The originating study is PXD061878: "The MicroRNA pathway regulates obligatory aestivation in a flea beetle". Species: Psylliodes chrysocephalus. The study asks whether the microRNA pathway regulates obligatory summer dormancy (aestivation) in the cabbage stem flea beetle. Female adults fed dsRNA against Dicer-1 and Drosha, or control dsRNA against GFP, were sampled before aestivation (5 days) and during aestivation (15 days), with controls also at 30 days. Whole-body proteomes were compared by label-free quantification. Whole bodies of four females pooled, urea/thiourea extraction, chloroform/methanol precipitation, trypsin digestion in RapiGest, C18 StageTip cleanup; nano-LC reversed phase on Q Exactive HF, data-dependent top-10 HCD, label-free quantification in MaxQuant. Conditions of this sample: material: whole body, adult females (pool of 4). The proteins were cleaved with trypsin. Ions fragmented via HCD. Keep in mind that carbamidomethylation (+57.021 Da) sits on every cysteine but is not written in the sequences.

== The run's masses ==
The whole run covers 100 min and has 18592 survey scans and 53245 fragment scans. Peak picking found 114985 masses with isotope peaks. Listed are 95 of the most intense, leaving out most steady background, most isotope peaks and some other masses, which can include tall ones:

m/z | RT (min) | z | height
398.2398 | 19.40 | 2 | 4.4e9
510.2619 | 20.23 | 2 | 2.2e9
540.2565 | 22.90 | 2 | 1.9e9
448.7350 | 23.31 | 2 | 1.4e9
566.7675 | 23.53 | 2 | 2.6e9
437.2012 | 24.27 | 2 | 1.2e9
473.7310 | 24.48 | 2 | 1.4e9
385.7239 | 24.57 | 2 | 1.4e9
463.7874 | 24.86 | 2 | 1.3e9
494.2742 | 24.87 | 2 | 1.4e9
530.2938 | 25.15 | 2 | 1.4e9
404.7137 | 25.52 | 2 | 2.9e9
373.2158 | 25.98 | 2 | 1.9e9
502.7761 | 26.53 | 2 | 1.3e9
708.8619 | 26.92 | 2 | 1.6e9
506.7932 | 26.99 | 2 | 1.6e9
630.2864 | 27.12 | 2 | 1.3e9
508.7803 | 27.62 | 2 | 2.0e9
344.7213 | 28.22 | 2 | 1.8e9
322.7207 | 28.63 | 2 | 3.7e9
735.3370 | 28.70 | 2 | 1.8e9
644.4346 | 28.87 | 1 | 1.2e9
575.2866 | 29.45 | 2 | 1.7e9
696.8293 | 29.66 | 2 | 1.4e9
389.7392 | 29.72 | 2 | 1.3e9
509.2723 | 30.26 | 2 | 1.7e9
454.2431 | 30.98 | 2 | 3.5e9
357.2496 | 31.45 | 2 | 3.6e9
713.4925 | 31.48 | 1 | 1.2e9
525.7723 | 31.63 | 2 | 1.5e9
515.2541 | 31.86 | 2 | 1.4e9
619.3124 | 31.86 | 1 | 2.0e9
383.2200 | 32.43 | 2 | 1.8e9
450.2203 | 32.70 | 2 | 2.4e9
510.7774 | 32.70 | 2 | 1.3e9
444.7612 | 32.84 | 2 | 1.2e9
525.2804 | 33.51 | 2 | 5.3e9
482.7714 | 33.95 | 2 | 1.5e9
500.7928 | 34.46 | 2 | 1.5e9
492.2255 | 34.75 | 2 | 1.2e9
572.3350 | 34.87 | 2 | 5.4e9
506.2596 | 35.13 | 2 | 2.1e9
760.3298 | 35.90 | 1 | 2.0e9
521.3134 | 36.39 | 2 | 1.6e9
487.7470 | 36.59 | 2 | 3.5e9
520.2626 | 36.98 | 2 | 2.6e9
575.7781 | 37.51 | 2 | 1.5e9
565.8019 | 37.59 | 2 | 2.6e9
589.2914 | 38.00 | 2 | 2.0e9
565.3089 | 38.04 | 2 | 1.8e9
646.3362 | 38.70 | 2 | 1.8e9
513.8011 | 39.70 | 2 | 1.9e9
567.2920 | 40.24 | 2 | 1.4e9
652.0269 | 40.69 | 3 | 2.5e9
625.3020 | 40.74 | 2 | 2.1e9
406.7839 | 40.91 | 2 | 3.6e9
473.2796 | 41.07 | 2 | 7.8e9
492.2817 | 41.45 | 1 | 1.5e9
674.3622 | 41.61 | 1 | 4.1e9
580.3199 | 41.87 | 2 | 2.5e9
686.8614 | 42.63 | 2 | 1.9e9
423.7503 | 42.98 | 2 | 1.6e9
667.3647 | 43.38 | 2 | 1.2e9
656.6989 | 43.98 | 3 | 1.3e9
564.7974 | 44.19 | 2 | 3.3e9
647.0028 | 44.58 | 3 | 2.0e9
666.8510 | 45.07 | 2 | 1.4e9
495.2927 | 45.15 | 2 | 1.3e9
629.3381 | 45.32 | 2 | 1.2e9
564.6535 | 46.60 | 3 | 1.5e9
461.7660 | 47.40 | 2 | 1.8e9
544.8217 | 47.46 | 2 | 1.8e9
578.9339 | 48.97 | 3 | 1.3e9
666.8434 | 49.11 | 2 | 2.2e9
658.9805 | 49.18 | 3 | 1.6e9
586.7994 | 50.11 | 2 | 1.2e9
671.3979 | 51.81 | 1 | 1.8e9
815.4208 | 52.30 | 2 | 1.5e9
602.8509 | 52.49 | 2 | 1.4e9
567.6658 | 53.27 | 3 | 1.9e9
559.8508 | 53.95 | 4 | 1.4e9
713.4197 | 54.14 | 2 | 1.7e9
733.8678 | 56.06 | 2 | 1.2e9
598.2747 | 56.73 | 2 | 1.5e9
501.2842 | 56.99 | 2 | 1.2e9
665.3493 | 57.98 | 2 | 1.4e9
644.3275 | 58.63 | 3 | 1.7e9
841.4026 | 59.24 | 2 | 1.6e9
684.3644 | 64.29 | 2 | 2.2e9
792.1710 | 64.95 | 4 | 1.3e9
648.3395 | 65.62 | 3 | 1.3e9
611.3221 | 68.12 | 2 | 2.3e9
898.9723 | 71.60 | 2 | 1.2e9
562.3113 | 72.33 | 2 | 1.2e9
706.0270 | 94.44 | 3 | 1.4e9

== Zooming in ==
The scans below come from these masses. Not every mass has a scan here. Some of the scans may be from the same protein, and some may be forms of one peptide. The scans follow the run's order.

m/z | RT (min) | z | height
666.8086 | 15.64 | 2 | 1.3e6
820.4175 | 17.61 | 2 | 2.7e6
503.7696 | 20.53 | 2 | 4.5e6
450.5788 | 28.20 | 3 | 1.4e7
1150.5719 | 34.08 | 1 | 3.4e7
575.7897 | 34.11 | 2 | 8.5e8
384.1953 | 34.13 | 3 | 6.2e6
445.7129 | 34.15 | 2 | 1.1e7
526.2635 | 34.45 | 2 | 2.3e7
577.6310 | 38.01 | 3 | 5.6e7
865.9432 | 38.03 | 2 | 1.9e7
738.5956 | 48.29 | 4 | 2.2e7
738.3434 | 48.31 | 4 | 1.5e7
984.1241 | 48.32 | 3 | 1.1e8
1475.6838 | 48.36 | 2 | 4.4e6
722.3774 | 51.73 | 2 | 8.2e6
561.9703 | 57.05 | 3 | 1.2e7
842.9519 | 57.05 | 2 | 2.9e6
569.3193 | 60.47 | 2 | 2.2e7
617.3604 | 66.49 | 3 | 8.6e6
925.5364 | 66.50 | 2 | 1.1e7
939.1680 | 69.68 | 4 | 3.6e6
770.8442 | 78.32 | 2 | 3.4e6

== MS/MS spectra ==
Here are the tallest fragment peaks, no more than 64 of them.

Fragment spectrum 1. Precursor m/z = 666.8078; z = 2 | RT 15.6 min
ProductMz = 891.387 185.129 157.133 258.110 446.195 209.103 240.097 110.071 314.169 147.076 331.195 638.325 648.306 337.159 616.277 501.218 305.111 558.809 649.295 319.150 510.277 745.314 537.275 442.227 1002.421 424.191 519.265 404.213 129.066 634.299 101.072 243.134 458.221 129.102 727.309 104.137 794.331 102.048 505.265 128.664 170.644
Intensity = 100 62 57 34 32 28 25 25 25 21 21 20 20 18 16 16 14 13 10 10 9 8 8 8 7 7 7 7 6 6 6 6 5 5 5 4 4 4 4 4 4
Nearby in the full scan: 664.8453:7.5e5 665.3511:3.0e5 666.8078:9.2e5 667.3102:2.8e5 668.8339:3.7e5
Identified fragments:
147.076,y_1 +Q
404.213,y_3 +KE
505.265,y_4 +T
634.299,y_5 +E
794.331,y_6 +C
891.387,y_7 +P
446.195,y_7^2
185.129,b_2 +AL
314.169,b_3 +E
442.227,b_4 +Q
129.066,y_1-18
258.110,y_2-18
1002.421,y_8-17
501.218,y_8-18^2
157.133,a_2
243.134,int(LE)
616.277,int(PCETK)
745.314,int(PCETKE)
101.072,immonium Q
What it could be:
  ALEQPCETKEQ | 99%
From: Uncharacterized protein (PSYICH_LOCUS6820, A0A9P0GC37)

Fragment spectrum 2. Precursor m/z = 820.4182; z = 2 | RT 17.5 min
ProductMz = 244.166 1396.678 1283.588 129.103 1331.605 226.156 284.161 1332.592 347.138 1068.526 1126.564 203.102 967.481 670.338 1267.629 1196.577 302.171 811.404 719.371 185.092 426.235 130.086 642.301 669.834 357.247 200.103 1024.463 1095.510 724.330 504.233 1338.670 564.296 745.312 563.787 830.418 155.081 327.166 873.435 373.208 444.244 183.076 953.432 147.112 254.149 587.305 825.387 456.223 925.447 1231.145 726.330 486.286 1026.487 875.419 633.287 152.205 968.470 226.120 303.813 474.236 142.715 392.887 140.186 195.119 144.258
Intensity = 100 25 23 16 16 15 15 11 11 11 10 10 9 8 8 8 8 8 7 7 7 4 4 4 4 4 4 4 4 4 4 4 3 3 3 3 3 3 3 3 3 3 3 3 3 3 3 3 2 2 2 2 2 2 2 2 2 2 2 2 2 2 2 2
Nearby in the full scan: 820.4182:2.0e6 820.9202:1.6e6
Identified fragments:
147.112,y_1 +K
244.166,y_2 +P
357.247,y_3 +I
486.286,y_4 +E
830.418,y_7 +DTQ
967.481,y_8 +H
1068.526,y_9 +T
1196.577,y_10 +Q
1267.629,y_11 +A
1338.670,y_12 +A
669.834,y_12^2
719.371,y_13^2 +V
203.102,b_2 +TT
302.171,b_3 +V
373.208,b_4 +A
444.244,b_5 +A
925.447,b_9
1026.487,b_10 +T
1283.588,b_12 +QE
642.301,b_12^2
1396.678,b_13 +I
129.103,y_1-18
130.086,y_1-17
226.156,y_2-18
185.092,b_2-18
284.161,b_3-18
426.235,b_5-18
633.287,b_12-18^2
811.404,precursor-18^2
200.103,int(AQ)
What it could be:
  TTVAAQTHDTQEIPK | 99%
From: Uncharacterized protein (PSYICH_LOCUS6820, A0A9P0GC37)

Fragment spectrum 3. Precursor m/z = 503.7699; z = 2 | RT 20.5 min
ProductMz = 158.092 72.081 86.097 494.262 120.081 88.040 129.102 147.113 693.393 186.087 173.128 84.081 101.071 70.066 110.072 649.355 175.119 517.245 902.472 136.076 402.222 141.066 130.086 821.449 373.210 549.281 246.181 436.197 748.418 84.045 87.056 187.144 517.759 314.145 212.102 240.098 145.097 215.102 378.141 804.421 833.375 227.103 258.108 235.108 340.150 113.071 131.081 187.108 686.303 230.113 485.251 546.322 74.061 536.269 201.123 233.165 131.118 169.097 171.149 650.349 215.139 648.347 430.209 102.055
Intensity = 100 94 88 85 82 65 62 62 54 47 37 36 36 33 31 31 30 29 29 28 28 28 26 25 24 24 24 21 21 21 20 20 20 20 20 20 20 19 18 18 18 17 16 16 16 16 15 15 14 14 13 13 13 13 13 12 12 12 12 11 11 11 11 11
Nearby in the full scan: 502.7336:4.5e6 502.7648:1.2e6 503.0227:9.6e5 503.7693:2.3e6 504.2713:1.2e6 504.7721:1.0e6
Identified fragments:
147.113,y_1 +K
246.181,y_2 +V
546.322,y_5 +NSV
693.393,y_6 +F
821.449,y_7 +Q
186.087,b_2 +NA
314.145,b_3 +Q
129.102,y_1-18
130.086,y_1-17
804.421,y_7-17
402.222,y_7-18^2
87.056,a_1
158.092,a_2
72.081,immonium V
84.045,immonium Q-17
84.081,immonium K-17
101.071,immonium Q
120.081,immonium F
What it could be:
  NAQFNSVVK | 99%
From: 26S proteasome non-ATPase regulatory subunit 6 (PSYICH_LOCUS15534, A0A9P0GLI5)

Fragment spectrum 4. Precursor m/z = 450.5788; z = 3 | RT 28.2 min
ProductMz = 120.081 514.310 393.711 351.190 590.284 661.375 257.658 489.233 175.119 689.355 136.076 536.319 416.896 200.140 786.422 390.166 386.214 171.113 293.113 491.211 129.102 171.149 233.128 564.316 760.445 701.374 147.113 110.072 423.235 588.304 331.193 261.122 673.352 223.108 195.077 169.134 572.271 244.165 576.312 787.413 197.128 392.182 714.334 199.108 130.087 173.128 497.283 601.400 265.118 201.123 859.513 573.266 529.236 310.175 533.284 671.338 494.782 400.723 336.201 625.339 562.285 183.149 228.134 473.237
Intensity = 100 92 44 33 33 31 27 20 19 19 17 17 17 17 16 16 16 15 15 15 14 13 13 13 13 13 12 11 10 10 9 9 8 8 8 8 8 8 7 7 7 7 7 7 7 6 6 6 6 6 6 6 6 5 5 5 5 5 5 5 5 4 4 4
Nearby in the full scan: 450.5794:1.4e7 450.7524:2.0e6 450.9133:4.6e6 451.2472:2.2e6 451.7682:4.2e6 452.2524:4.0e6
Identified fragments:
175.119,y_1 +R
423.235,y_3 +TF
536.319,y_4 +I
171.113,b_2 +IG
199.108,b_4-17^2
120.081,immonium F
What it could be:
  IGDKDNAVITFR at M+1 | 75%
From: 26S proteasome non-ATPase regulatory subunit 6 (PSYICH_LOCUS15534, A0A9P0GLI5), if the peptide is right

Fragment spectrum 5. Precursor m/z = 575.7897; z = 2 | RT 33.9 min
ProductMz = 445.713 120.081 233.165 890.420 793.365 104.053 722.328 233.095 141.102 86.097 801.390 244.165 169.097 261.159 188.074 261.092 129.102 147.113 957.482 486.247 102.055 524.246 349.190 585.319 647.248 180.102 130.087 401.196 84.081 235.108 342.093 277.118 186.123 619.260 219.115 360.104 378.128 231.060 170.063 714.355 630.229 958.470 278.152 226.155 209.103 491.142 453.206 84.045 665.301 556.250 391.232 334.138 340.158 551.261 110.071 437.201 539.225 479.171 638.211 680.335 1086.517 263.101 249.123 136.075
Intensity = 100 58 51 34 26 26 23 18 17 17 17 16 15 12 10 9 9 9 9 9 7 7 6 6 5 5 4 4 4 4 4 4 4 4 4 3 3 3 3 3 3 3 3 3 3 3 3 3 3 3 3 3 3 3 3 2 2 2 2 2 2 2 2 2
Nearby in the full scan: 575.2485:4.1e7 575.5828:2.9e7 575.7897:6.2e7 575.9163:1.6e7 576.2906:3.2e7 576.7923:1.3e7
Identified fragments:
147.113,y_1 +K
244.165,y_2 +P
391.232,y_3 +F
551.261,y_4 +C
665.301,y_5 +N
722.328,y_6 +G
793.365,y_7 +A
890.420,y_8 +P
445.713,y_8^2
261.159,b_2 +FL
129.102,y_1-18
130.087,y_1-17
226.155,y_2-18
437.201,y_8-17^2
233.165,a_2
141.102,int(PA-28)
169.097,int(PA)
479.171,int(GNCF)
84.081,immonium K-17
86.097,immonium L/I
120.081,immonium F
What it could be:
  FLPAGNCFPK | 99%
From: Uncharacterized protein (PSYICH_LOCUS6820, A0A9P0GC37)
Probably co-isolated: MEDDFEGVSEVHAMK [z=3] - b_2 261.092, y_2 278.152, y_3 349.190, y_4 486.247, b_4 491.142, y_5 585.319, b_5 638.211, y_6 714.355, y_7 801.390, y_9 957.482, y_10 1086.517

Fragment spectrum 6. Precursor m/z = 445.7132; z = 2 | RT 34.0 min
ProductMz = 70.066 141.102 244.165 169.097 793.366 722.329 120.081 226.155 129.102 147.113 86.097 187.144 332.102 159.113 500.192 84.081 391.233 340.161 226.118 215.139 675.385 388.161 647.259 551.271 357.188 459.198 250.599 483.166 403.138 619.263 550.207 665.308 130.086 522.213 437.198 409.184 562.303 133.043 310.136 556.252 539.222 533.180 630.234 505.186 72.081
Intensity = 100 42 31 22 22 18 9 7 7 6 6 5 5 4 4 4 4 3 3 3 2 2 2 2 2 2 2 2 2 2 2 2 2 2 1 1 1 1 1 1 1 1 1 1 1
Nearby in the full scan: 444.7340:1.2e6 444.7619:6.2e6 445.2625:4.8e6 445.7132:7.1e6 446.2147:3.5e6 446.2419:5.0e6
Compared with scan 5, this peptide measures about 260.15 Da lighter. The peaks in common include scan 5's y_1, y_2, y_3, y_5, y_6 and y_7.
Identified fragments:
147.113,y_1 +K
244.165,y_2 +P
391.233,y_3 +F
665.308,y_5 +NC
722.329,y_6 +G
793.366,y_7 +A
169.097,b_2 +PA
226.118,b_3 +G
340.161,b_4 +N
500.192,b_5 +C
647.259,b_6 +F
129.102,y_1-18
130.086,y_1-17
226.155,y_2-18
483.166,b_5-17
630.234,b_6-17
141.102,a_2
619.263,a_6
437.198,precursor-17^2
332.102,int(GNC)
403.138,int(AGNC)
70.066,immonium P
84.081,immonium K-17
120.081,immonium F
133.043,immonium C(cam)
What it could be:
  PAGNCFPK | 99%
From: Uncharacterized protein (PSYICH_LOCUS6820, A0A9P0GC37)

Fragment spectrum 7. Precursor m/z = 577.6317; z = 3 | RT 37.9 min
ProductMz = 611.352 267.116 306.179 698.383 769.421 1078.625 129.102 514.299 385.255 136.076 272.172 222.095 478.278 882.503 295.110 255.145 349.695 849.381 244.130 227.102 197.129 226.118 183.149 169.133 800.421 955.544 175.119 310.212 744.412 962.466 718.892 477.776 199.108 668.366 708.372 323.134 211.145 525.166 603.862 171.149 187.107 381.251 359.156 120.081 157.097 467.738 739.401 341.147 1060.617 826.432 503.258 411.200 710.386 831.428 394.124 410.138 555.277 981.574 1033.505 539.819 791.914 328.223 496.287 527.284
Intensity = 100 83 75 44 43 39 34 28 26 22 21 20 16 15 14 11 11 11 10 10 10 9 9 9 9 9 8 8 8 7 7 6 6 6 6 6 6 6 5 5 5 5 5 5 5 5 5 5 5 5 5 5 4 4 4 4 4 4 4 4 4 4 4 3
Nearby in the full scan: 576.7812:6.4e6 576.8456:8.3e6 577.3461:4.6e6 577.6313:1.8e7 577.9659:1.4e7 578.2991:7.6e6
Identified fragments:
175.119,y_1 +R
272.172,y_2 +P
385.255,y_3 +I
514.299,y_4 +E
611.352,y_5 +P
306.179,y_5^2
698.383,y_6 +S
349.695,y_6^2
769.421,y_7 +A
882.503,y_8 +L
981.574,y_9 +V
1078.625,y_10 +P
539.819,y_10^2
603.862,y_11^2 +K
718.892,y_13^2 +DD
800.421,y_14^2 +Y
295.110,b_2 +MY
410.138,b_3 +D
525.166,b_4 +D
849.381,b_7 +KPV
962.466,b_8 +L
1033.505,b_9 +A
255.145,y_2-17
496.287,y_4-18
1060.617,y_10-18
791.914,y_14-17^2
267.116,a_2
169.133,int(PV-28)
183.149,int(IP-28)
197.129,int(PV)
199.108,int(PE-28)
211.145,int(IP)
227.102,int(PE)
244.130,int(DK)
310.212,int(PVL)
359.156,int(DDK)
381.251,int(PVLA)
394.124,int(YDD)
136.076,immonium Y
What it could be:
  MYDDKPVLASPEIPR | 99%
From: Uncharacterized protein (PSYICH_LOCUS6820, A0A9P0GC37)

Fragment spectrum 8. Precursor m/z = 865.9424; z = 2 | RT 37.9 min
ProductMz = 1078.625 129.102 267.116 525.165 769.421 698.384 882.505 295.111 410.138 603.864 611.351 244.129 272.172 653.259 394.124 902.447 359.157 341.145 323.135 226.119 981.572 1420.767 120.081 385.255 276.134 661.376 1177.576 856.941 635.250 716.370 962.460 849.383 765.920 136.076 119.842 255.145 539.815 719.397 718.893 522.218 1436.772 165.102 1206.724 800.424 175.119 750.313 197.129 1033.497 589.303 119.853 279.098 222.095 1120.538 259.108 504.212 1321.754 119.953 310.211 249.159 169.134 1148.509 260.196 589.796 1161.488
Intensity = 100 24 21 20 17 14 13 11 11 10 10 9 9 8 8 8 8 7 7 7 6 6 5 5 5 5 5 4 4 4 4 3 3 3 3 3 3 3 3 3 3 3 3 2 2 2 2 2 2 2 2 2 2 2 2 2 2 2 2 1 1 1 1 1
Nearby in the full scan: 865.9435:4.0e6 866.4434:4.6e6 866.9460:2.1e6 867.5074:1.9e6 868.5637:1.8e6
The same neutral mass as scan 7, at another charge and at about the same time. Recurring here: scan 7's y_7, y_8, y_9, y_10, y_10^2, y_11^2, y_13^2 and y_14^2.
Identified fragments:
175.119,y_1 +R
272.172,y_2 +P
385.255,y_3 +I
611.351,y_5 +PE
698.384,y_6 +S
769.421,y_7 +A
882.505,y_8 +L
981.572,y_9 +V
1078.625,y_10 +P
539.815,y_10^2
1206.724,y_11 +K
603.864,y_11^2
1321.754,y_12 +D
661.376,y_12^2
1436.772,y_13 +D
718.893,y_13^2
800.424,y_14^2 +Y
295.111,b_2 +MY
410.138,b_3 +D
525.165,b_4 +D
653.259,b_5 +K
750.313,b_6 +P
849.383,b_7 +V
962.460,b_8 +L
1033.497,b_9 +A
1120.538,b_10 +S
255.145,y_2-17
635.250,b_5-18
267.116,a_2
856.941,precursor-18^2
169.134,int(PV-28)
197.129,int(PV)
244.129,int(DK)
279.098,int(YD)
310.211,int(PVL)
359.157,int(DDK)
394.124,int(YDD)
522.218,int(YDDK)
136.076,immonium Y
719.397,y_13^2 isotope
What it could be:
  MYDDKPVLASPEIPR | 99%
From: Uncharacterized protein (PSYICH_LOCUS6820, A0A9P0GC37)

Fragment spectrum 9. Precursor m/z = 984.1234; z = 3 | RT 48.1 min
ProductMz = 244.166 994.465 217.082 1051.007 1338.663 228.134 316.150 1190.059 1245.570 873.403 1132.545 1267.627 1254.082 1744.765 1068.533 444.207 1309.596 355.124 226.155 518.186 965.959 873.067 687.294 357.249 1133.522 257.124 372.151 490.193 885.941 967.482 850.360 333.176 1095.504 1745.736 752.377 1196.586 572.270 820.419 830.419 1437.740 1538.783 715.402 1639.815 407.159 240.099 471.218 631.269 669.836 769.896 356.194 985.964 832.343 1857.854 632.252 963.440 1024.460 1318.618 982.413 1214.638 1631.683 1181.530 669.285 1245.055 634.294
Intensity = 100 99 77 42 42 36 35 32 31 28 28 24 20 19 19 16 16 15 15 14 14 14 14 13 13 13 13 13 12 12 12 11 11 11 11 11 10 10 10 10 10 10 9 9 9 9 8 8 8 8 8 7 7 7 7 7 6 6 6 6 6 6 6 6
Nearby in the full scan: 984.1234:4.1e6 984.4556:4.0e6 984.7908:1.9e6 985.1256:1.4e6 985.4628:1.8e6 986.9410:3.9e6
Compared with scan 2, the neutral mass is about 1310.53 Da heavier. The peaks in common include that scan's y_3, y_7, y_8, y_9, y_10, y_11, y_12 and y_12^2.
Identified fragments:
244.166,y_2 +PK
357.249,y_3 +I
715.402,y_6 +TQE
830.419,y_7 +D
967.482,y_8 +H
1068.533,y_9 +T
1196.586,y_10 +Q
1267.627,y_11 +A
1338.663,y_12 +A
669.836,y_12^2
1437.740,y_13 +V
1538.783,y_14 +T
769.896,y_14^2
1639.815,y_15 +T
820.419,y_15^2
885.941,y_16^2 +M
965.959,y_17^2 +C
994.465,y_18^2 +G
1051.007,y_19^2 +I
1132.545,y_20^2 +Y
1190.059,y_21^2 +D
1254.082,y_22^2 +Q
217.082,b_2 +SE
316.150,b_3 +V
444.207,b_4 +Q
572.270,b_5 +Q
687.294,b_6 +D
850.360,b_7 +Y
963.440,b_8 +I
226.155,y_2-18
985.964,y_18-17^2
1181.530,y_21-17^2
1245.570,y_22-17^2
1309.596,y_23-17^2
669.285,b_6-18
832.343,b_7-18
228.134,int(VQ)
257.124,int(QQ)
356.194,int(VQQ)
372.151,int(QQD)
407.159,int(QDY)
471.218,int(VQQD)
What it could be:
  SEVQQDYIGCMTTVAAQTHDTQEIPK | 99%
From: Uncharacterized protein (PSYICH_LOCUS6820, A0A9P0GC37)

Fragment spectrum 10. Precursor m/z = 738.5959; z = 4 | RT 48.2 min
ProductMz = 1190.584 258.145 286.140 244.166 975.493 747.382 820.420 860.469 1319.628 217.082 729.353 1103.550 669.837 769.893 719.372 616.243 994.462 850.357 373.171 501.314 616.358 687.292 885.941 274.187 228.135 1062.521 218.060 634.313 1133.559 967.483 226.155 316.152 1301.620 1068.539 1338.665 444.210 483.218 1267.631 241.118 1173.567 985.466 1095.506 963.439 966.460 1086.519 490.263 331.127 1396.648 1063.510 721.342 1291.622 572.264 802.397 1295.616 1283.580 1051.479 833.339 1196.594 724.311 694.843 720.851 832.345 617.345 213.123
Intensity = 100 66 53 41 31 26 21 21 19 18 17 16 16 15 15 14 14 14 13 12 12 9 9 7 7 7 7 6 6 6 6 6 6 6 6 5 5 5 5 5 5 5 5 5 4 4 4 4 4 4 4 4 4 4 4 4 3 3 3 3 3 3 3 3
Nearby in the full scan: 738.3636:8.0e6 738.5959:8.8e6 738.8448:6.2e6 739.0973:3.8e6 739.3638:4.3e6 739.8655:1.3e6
Identified fragments:
244.166,y_2 +PK
967.483,y_8
1068.539,y_9 +T
1196.594,y_10 +Q
1267.631,y_11 +A
634.313,y_11^2
1338.665,y_12 +A
669.837,y_12^2
719.372,y_13^2 +V
769.893,y_14^2 +T
820.420,y_15^2 +T
885.941,y_16^2 +M
994.462,y_18^2 +GC
217.082,b_2 +SE
316.152,b_3 +V
444.210,b_4 +Q
572.264,b_5 +Q
687.292,b_6 +D
850.357,b_7 +Y
963.439,b_8 +I
226.155,y_2-18
985.466,y_18-18^2
832.345,b_7-18
833.339,b_7-17
What it could be:
  SEVQQDYIGCMTTVAAQTHDTQEIPK at M+1 | 99%
From: Uncharacterized protein (PSYICH_LOCUS6820, A0A9P0GC37)

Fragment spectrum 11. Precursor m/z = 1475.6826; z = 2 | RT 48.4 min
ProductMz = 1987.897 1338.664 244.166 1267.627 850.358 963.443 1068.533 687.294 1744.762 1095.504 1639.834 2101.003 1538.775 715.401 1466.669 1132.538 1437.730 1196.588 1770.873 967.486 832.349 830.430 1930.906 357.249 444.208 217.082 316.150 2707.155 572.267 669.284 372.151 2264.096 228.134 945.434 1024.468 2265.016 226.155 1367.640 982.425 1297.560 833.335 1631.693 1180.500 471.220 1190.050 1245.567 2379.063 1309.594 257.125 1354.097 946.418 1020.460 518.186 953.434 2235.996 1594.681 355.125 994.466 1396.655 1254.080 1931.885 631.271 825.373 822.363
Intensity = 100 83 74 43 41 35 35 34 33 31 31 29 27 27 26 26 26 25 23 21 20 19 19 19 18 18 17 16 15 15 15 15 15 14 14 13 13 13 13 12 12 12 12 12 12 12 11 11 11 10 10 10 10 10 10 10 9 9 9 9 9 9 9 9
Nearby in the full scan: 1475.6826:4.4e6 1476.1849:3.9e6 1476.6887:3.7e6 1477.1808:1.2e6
Same neutral mass as scan 9, at another charge and at about the same time. The peaks in common include scan 9's y_12, y_13, y_14, y_15, y_18^2, y_20^2, y_21^2 and y_22^2.
Identified fragments:
244.166,y_2 +PK
357.249,y_3 +I
715.401,y_6 +TQE
830.430,y_7 +D
967.486,y_8 +H
1068.533,y_9 +T
1196.588,y_10 +Q
1267.627,y_11 +A
1338.664,y_12 +A
1437.730,y_13 +V
1538.775,y_14 +T
1639.834,y_15 +T
1770.873,y_16 +M
1930.906,y_17 +C
1987.897,y_18 +G
994.466,y_18^2
2101.003,y_19 +I
2264.096,y_20 +Y
1132.538,y_20^2
2379.063,y_21 +D
1190.050,y_21^2
1254.080,y_22^2 +Q
1367.640,y_24^2 +VQ
217.082,b_2 +SE
316.150,b_3 +V
444.208,b_4 +Q
572.267,b_5 +Q
687.294,b_6 +D
850.358,b_7 +Y
963.443,b_8 +I
1020.460,b_9 +G
1180.500,b_10 +C
1297.560,b_23^2
1354.097,b_24^2 +I
226.155,y_2-18
1245.567,y_22-17^2
1309.594,y_23-17^2
669.284,b_6-18
832.349,b_7-18
833.335,b_7-17
945.434,b_8-18
946.418,b_8-17
1594.681,b_14-18
822.363,a_7
1466.669,precursor-18^2
228.134,int(VQ)
257.125,int(QQ)
372.151,int(QQD)
471.220,int(VQQD)
What it could be:
  SEVQQDYIGCMTTVAAQTHDTQEIPK | 99%
From: Uncharacterized protein (PSYICH_LOCUS6820, A0A9P0GC37)

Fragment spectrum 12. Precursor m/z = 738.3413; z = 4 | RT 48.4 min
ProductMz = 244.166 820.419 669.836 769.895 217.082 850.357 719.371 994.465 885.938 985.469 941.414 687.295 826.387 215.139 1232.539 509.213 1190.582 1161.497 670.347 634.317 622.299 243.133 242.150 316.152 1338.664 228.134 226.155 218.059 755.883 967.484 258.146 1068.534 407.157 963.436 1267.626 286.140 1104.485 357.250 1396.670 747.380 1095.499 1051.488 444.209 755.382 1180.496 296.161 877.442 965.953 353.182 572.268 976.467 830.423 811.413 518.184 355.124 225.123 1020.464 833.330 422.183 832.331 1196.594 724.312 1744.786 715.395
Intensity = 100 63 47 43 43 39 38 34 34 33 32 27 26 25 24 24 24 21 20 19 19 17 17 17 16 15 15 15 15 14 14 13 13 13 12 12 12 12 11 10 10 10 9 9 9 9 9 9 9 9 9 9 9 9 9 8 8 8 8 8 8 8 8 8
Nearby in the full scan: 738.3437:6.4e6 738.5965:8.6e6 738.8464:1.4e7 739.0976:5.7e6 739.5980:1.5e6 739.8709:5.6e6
The same neutral mass as scan 9, in a different charge state and at about the same time. Recurring here: scan 9's y_11, y_12, y_12^2, y_14^2, y_15^2, y_16^2, y_17^2 and y_18^2.
Identified fragments:
244.166,y_2 +PK
357.250,y_3 +I
715.395,y_6 +TQE
830.423,y_7 +D
967.484,y_8 +H
1068.534,y_9 +T
1196.594,y_10 +Q
1267.626,y_11 +A
634.317,y_11^2
1338.664,y_12 +A
669.836,y_12^2
719.371,y_13^2 +V
769.895,y_14^2 +T
820.419,y_15^2 +T
885.938,y_16^2 +M
965.953,y_17^2 +C
994.465,y_18^2 +G
217.082,b_2 +SE
316.152,b_3 +V
444.209,b_4 +Q
572.268,b_5 +Q
687.295,b_6 +D
850.357,b_7 +Y
963.436,b_8 +I
1020.464,b_9 +G
1180.496,b_10 +C
226.155,y_2-18
811.413,y_15-18^2
833.330,b_7-17
218.059,int(GC)
228.134,int(VQ)
242.150,int(VAA)
407.157,int(QDY)
What it could be:
  SEVQQDYIGCMTTVAAQTHDTQEIPK | 99%
From: Uncharacterized protein (PSYICH_LOCUS6820, A0A9P0GC37)
Probably co-isolated: ELAGYDGFLSSCR [z=2] - b_2 243.133, y_3 422.183, y_4 509.213, y_5 622.299, y_7 826.387, y_8 941.414, y_9 1104.485, y_10 1161.497, y_11 1232.539

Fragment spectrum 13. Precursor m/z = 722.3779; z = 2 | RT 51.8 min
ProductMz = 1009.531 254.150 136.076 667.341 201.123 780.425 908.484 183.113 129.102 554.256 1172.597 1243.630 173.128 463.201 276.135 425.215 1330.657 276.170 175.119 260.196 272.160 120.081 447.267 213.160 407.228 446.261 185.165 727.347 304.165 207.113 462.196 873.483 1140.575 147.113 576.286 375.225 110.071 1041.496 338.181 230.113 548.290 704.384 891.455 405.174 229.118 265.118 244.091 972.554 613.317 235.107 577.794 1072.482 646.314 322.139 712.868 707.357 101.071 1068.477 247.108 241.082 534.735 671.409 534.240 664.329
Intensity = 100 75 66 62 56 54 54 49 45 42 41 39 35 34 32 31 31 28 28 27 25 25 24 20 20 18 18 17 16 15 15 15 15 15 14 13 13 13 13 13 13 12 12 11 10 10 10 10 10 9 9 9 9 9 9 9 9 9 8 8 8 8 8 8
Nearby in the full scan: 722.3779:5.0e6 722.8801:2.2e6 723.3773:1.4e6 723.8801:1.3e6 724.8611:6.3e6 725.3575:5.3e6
Identified fragments:
175.119,y_1 +R
338.181,y_2 +Y
425.215,y_3 +S
554.256,y_4 +E
667.341,y_5 +L
780.425,y_6 +L
908.484,y_7 +Q
1009.531,y_8 +T
1172.597,y_9 +Y
1243.630,y_10 +A
1330.657,y_11 +S
201.123,b_2 +IS
272.160,b_3 +A
664.329,b_6 +YTQ
891.455,y_7-17
577.794,y_9-18^2
613.317,y_10-18^2
183.113,b_2-18
254.150,b_3-18
646.314,b_6-18
173.128,a_2
207.113,int(AY-28)
230.113,int(TQ)
235.107,int(AY)
247.108,int(YT-18)
265.118,int(YT)
322.139,int(SAY)
101.071,immonium Q
136.076,immonium Y
What it could be:
  ISAYTQLLESYR | 99%
From: 26S proteasome non-ATPase regulatory subunit 6 (PSYICH_LOCUS15534, A0A9P0GLI5)

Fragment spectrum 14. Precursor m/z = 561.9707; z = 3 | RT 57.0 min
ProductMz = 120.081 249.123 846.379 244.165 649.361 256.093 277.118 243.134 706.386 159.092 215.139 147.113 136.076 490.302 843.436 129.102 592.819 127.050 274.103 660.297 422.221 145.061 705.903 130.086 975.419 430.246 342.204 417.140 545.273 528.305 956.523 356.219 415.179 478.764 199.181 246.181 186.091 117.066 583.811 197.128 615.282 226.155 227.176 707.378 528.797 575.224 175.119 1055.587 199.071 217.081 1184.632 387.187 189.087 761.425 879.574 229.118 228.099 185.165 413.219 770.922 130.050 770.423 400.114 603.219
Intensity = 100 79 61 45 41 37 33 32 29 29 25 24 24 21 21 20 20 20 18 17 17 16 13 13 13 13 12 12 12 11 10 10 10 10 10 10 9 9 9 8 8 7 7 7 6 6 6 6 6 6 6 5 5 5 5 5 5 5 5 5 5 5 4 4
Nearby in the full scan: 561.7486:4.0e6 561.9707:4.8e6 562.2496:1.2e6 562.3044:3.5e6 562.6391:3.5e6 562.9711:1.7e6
Identified fragments:
147.113,y_1 +K
246.181,y_2 +V
197.128,y_3^2 +F
490.302,y_4 +P
843.436,y_7 +HSE
422.221,y_7^2
956.523,y_8 +L
478.764,y_8^2
1055.587,y_9 +V
1184.632,y_10 +E
592.819,y_10^2
649.361,y_11^2 +L
705.903,y_12^2 +I
770.423,y_13^2 +E
145.061,b_2 +GS
274.103,b_3 +E
387.187,b_4 +I
129.102,y_1-18
130.086,y_1-17
413.219,y_7-18^2
583.811,y_10-18^2
761.425,y_13-18^2
127.050,b_2-18
256.093,b_3-18
117.066,a_2
189.087,int(SE-28)
199.071,int(SE-18)
199.181,int(IL-28)
215.139,int(EI-28)
217.081,int(SE)
227.176,int(IL)
229.118,int(EV)
243.134,int(EI)
342.204,int(LEV)
356.219,int(EIL)
120.081,immonium F
770.922,y_13^2 isotope
What it could be:
  GSEILEVLHSEPFVK | 99%
From: 26S proteasome non-ATPase regulatory subunit 6 (PSYICH_LOCUS15534, A0A9P0GLI5)
Probably co-isolated: FEWDDWPK [z=2] - y_2 244.165, b_2 277.118, y_3 430.246, y_4 545.273, y_5 660.297, y_6 846.379, y_7 975.419

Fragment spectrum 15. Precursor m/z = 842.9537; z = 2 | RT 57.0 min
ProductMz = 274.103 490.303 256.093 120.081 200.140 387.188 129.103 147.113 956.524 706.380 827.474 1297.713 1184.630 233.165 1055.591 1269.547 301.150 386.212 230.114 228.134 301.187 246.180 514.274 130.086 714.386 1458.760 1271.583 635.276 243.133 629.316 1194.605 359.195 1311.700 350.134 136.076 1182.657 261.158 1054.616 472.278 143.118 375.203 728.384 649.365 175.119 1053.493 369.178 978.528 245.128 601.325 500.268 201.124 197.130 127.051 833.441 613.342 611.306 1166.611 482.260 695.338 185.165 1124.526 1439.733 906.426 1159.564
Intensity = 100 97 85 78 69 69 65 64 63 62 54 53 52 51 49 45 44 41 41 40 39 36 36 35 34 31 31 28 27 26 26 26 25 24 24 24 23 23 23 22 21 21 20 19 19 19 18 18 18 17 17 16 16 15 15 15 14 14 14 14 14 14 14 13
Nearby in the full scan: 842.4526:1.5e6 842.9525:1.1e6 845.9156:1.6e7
Identified fragments:
147.113,y_1 +K
246.180,y_2 +V
490.303,y_4 +PF
706.380,y_6 +SE
956.524,y_8 +LH
1055.591,y_9 +V
1184.630,y_10 +E
1297.713,y_11 +L
649.365,y_11^2
274.103,b_3 +GSE
387.188,b_4 +I
500.268,b_5 +L
629.316,b_6 +E
728.384,b_7 +V
978.528,b_9 +LH
1194.605,b_11 +SE
129.103,y_1-18
130.086,y_1-17
1166.611,y_10-18
127.051,b_2-18
256.093,b_3-18
369.178,b_4-18
482.260,b_5-18
611.306,b_6-18
359.195,a_4
472.278,a_5
833.441,precursor-18^2
243.133,int(EI)
245.128,int(PF)
120.081,immonium F
What it could be:
  GSEILEVLHSEPFVK at M+1 | 99%
From: 26S proteasome non-ATPase regulatory subunit 6 (PSYICH_LOCUS15534, A0A9P0GLI5)

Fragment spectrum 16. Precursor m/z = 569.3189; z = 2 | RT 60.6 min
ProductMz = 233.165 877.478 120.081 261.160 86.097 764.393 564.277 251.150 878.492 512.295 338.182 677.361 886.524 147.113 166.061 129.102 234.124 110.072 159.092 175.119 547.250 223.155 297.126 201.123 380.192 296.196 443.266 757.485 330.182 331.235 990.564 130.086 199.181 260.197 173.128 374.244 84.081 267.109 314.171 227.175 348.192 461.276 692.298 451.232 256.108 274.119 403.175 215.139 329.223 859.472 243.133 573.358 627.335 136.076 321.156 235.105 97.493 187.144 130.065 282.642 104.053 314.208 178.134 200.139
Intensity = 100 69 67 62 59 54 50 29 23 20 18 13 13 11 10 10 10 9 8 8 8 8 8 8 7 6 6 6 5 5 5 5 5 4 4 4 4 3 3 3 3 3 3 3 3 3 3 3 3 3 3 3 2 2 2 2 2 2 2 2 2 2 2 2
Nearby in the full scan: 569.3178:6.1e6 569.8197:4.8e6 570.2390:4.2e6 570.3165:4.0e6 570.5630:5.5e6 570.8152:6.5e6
Identified fragments:
175.119,y_1 +R
338.182,y_2 +Y
564.277,y_4 +PE
282.642,y_4^2
677.361,y_5 +L
764.393,y_6 +S
877.478,y_7 +L
990.564,y_8 +L
261.160,b_2 +FL
374.244,b_3 +L
461.276,b_4 +S
321.156,y_2-17
547.250,y_4-17
330.182,y_5-18^2
859.472,y_7-18
443.266,b_4-18
233.165,a_2
173.128,int(LS-28)
199.181,int(LL-28)
201.123,int(LS)
227.175,int(LL)
296.196,int(LLS-18)
314.208,int(LLS)
86.097,immonium L/I
120.081,immonium F
136.076,immonium Y
What it could be:
  FLLSLPEYR | 99%
From: 26S proteasome non-ATPase regulatory subunit 6 (PSYICH_LOCUS15534, A0A9P0GLI5)

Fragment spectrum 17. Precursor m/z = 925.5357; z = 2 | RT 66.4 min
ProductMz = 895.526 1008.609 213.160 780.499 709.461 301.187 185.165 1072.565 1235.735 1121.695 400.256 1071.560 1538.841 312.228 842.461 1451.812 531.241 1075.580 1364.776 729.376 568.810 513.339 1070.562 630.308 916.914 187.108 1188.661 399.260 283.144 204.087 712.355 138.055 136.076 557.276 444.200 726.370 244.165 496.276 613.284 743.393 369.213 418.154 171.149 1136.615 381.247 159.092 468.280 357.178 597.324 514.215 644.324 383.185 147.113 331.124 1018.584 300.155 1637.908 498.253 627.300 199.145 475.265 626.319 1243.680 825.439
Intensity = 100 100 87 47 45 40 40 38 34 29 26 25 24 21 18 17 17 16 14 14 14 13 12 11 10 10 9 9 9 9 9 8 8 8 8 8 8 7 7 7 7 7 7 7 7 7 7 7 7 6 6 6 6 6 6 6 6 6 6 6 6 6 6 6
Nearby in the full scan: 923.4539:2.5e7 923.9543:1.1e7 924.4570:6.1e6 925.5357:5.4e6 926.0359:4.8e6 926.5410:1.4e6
Identified fragments:
147.113,y_1 +K
244.165,y_2 +P
301.187,y_3 +G
400.256,y_4 +V
513.339,y_5 +I
709.461,y_7 +PV
780.499,y_8 +A
895.526,y_9 +D
1008.609,y_10 +I
1121.695,y_11 +L
1235.735,y_12 +N
1364.776,y_13 +E
1451.812,y_14 +S
1538.841,y_15 +S
1637.908,y_16 +V
213.160,b_2 +LV
312.228,b_3 +V
399.260,b_4 +S
729.376,b_7 +SEN
842.461,b_8 +L
381.247,b_4-18
468.280,b_5-18
597.324,b_6-18
712.355,b_7-17
825.439,b_8-17
185.165,a_2
171.149,int(VV-28)
187.108,int(VS)
199.145,int(VV)
300.155,int(IDA)
331.124,int(SEN)
357.178,int(ENL)
418.154,int(SSEN)
What it could be:
  LVVSSENLIDAPVIVGPK | 99%
From: Dolichyl-diphosphooligosaccharide--protein glycosyltransferase 48 kDa subunit (PSYICH_LOCUS12072, A0A9P0D243)

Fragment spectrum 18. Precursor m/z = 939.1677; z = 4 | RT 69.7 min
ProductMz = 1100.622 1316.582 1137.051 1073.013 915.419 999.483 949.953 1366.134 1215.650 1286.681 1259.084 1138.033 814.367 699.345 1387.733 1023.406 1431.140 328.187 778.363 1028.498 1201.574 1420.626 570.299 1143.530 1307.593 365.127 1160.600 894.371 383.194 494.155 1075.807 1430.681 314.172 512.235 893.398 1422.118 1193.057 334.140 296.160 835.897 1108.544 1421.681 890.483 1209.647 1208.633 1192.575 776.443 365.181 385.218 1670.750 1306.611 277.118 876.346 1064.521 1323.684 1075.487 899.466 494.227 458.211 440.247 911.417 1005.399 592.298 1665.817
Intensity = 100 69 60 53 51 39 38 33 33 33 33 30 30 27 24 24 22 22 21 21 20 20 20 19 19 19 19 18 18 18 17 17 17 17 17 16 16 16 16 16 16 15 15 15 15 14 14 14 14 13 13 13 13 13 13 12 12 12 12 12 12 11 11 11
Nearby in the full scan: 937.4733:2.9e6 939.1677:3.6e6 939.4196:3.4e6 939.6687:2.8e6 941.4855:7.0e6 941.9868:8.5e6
Identified fragments:
385.218,y_3 +HTK
570.299,y_5 +GQ
699.345,y_6 +E
814.367,y_7 +D
915.419,y_8 +T
458.211,y_8^2
1028.498,y_9 +I
1143.530,y_10 +D
1306.611,y_11 +Y
1420.626,y_12 +N
1670.750,y_14 +HL
835.897,y_14^2
893.398,y_15^2 +D
949.953,y_16^2 +I
999.483,y_17^2 +V
1073.013,y_18^2 +F
1108.544,y_19^2 +A
1137.051,y_20^2 +G
1201.574,y_21^2 +E
1259.084,y_22^2 +D
1316.582,y_23^2 +D
1366.134,y_24^2 +V
1075.487,y_28^3
314.172,b_3 +ELA
894.371,b_8
1023.406,b_9 +E
1064.521,y_18-17^2
1192.575,y_21-18^2
1193.057,y_21-17^2
1307.593,y_23-18^2
1422.118,y_25-17^2
296.160,b_3-18
383.194,b_4-18
512.235,b_5-18
876.346,b_8-18
1005.399,b_9-18
277.118,int(FE)
334.140,int(GFE)
365.127,int(CGF)
What it could be:
  ELASECGFEVDDEGAFVIDHLNYDITDEGQHTK | 99%
From: Dolichyl-diphosphooligosaccharide--protein glycosyltransferase 48 kDa subunit (PSYICH_LOCUS12072, A0A9P0D243)
Probably co-isolated: IVDYTADPINGFNALVR [z=2] - b_3 328.187, b_5 592.298, y_7 776.443, b_7 778.363, y_8 890.483, y_10 1100.622, y_11 1215.650, y_12 1286.681, y_13 1387.733, y_15 1665.817

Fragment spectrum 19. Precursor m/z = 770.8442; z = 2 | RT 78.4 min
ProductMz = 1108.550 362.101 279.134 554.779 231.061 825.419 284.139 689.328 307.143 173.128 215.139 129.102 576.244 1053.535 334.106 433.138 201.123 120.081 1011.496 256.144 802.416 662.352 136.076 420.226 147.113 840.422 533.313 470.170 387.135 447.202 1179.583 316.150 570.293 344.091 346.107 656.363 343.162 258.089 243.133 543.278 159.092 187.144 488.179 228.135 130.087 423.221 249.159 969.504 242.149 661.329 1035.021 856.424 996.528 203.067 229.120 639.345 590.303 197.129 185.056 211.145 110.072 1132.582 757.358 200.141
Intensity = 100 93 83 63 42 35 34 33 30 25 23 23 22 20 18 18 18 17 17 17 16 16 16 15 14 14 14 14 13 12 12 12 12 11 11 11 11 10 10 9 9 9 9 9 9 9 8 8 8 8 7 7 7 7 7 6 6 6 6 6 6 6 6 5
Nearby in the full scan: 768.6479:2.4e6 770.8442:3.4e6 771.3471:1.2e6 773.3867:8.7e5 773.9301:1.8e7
Identified fragments:
147.113,y_1 +K
307.143,y_2 +C
420.226,y_3 +I
533.313,y_4 +L
662.352,y_5 +E
825.419,y_6 +Y
1011.496,y_7 +W
1108.550,y_8 +P
554.779,y_8^2
1179.583,y_9 +A
590.303,y_9^2
231.061,b_2 +DD
362.101,b_3 +M
433.138,b_4 +A
129.102,y_1-18
130.087,y_1-17
344.091,b_3-18
203.067,a_2
334.106,a_3
215.139,int(EL-28)
243.133,int(EL)
256.144,int(PW-28)
284.139,int(PW)
447.202,int(PWY)
576.244,int(PWYE)
689.328,int(PWYEL)
802.416,int(PWYELI)
136.076,immonium Y
159.092,immonium W
What it could be:
  DDMAPWYELICK | 99%
From: 26S proteasome non-ATPase regulatory subunit 6 (PSYICH_LOCUS15534, A0A9P0GLI5)

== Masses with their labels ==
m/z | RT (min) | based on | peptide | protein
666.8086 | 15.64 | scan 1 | ALEQPCETKEQ | Uncharacterized protein (A0A9P0GC37)
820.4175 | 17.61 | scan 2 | TTVAAQTHDTQEIPK | Uncharacterized protein (A0A9P0GC37)
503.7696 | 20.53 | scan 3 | NAQFNSVVK | 26S proteasome non-ATPase regulatory subunit 6 (A0A9P0GLI5)
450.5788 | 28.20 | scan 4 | IGDKDNAVITFR at M+1 (uncertain) | 26S proteasome non-ATPase regulatory subunit 6 (A0A9P0GLI5), if the peptide is right
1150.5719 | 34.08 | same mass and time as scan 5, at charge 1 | FLPAGNCFPK | Uncharacterized protein (A0A9P0GC37)
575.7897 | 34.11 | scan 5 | FLPAGNCFPK | Uncharacterized protein (A0A9P0GC37)
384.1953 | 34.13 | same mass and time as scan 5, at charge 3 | FLPAGNCFPK | Uncharacterized protein (A0A9P0GC37)
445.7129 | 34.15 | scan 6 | PAGNCFPK | Uncharacterized protein (A0A9P0GC37)
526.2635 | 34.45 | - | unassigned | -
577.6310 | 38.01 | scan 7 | MYDDKPVLASPEIPR | Uncharacterized protein (A0A9P0GC37)
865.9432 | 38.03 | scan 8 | MYDDKPVLASPEIPR | Uncharacterized protein (A0A9P0GC37)
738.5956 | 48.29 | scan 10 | SEVQQDYIGCMTTVAAQTHDTQEIPK at M+1 | Uncharacterized protein (A0A9P0GC37)
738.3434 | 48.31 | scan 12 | SEVQQDYIGCMTTVAAQTHDTQEIPK | Uncharacterized protein (A0A9P0GC37)
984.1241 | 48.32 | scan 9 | SEVQQDYIGCMTTVAAQTHDTQEIPK | Uncharacterized protein (A0A9P0GC37)
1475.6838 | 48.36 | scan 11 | SEVQQDYIGCMTTVAAQTHDTQEIPK | Uncharacterized protein (A0A9P0GC37)
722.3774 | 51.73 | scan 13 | ISAYTQLLESYR | 26S proteasome non-ATPase regulatory subunit 6 (A0A9P0GLI5)
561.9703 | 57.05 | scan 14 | GSEILEVLHSEPFVK | 26S proteasome non-ATPase regulatory subunit 6 (A0A9P0GLI5)
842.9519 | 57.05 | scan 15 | GSEILEVLHSEPFVK at M+1 | 26S proteasome non-ATPase regulatory subunit 6 (A0A9P0GLI5)
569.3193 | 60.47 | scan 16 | FLLSLPEYR | 26S proteasome non-ATPase regulatory subunit 6 (A0A9P0GLI5)
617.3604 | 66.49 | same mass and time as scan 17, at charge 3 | LVVSSENLIDAPVIVGPK | Dolichyl-diphosphooligosaccharide--protein glycosyltransferase 48 kDa subunit (A0A9P0D243)
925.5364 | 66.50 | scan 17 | LVVSSENLIDAPVIVGPK | Dolichyl-diphosphooligosaccharide--protein glycosyltransferase 48 kDa subunit (A0A9P0D243)
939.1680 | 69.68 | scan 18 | ELASECGFEVDDEGAFVIDHLNYDITDEGQHTK | Dolichyl-diphosphooligosaccharide--protein glycosyltransferase 48 kDa subunit (A0A9P0D243)
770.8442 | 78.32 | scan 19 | DDMAPWYELICK | 26S proteasome non-ATPase regulatory subunit 6 (A0A9P0GLI5)

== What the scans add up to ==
- Scans 1, 2, 5, 6, 7, 8, 9, 10, 11 and 12: 6 peptides of Uncharacterized protein (PSYICH_LOCUS6820, A0A9P0GC37). These scans cover residues 132-146, 154-179, 188-197 and 219-229 of its 229 residues.
- Scans 3, 13, 14, 15, 16 and 19: 5 peptides of 26S proteasome non-ATPase regulatory subunit 6 (PSYICH_LOCUS15534, A0A9P0GLI5). These scans cover residues 24-32, 48-59, 243-257, 301-312 and 363-371 of its 389 residues. Scan 4 may belong here too.
- Scans 17 and 18: 2 peptides of Dolichyl-diphosphooligosaccharide--protein glycosyltransferase 48 kDa subunit (PSYICH_LOCUS12072, A0A9P0D243). These scans cover residues 114-164 of its 434 residues.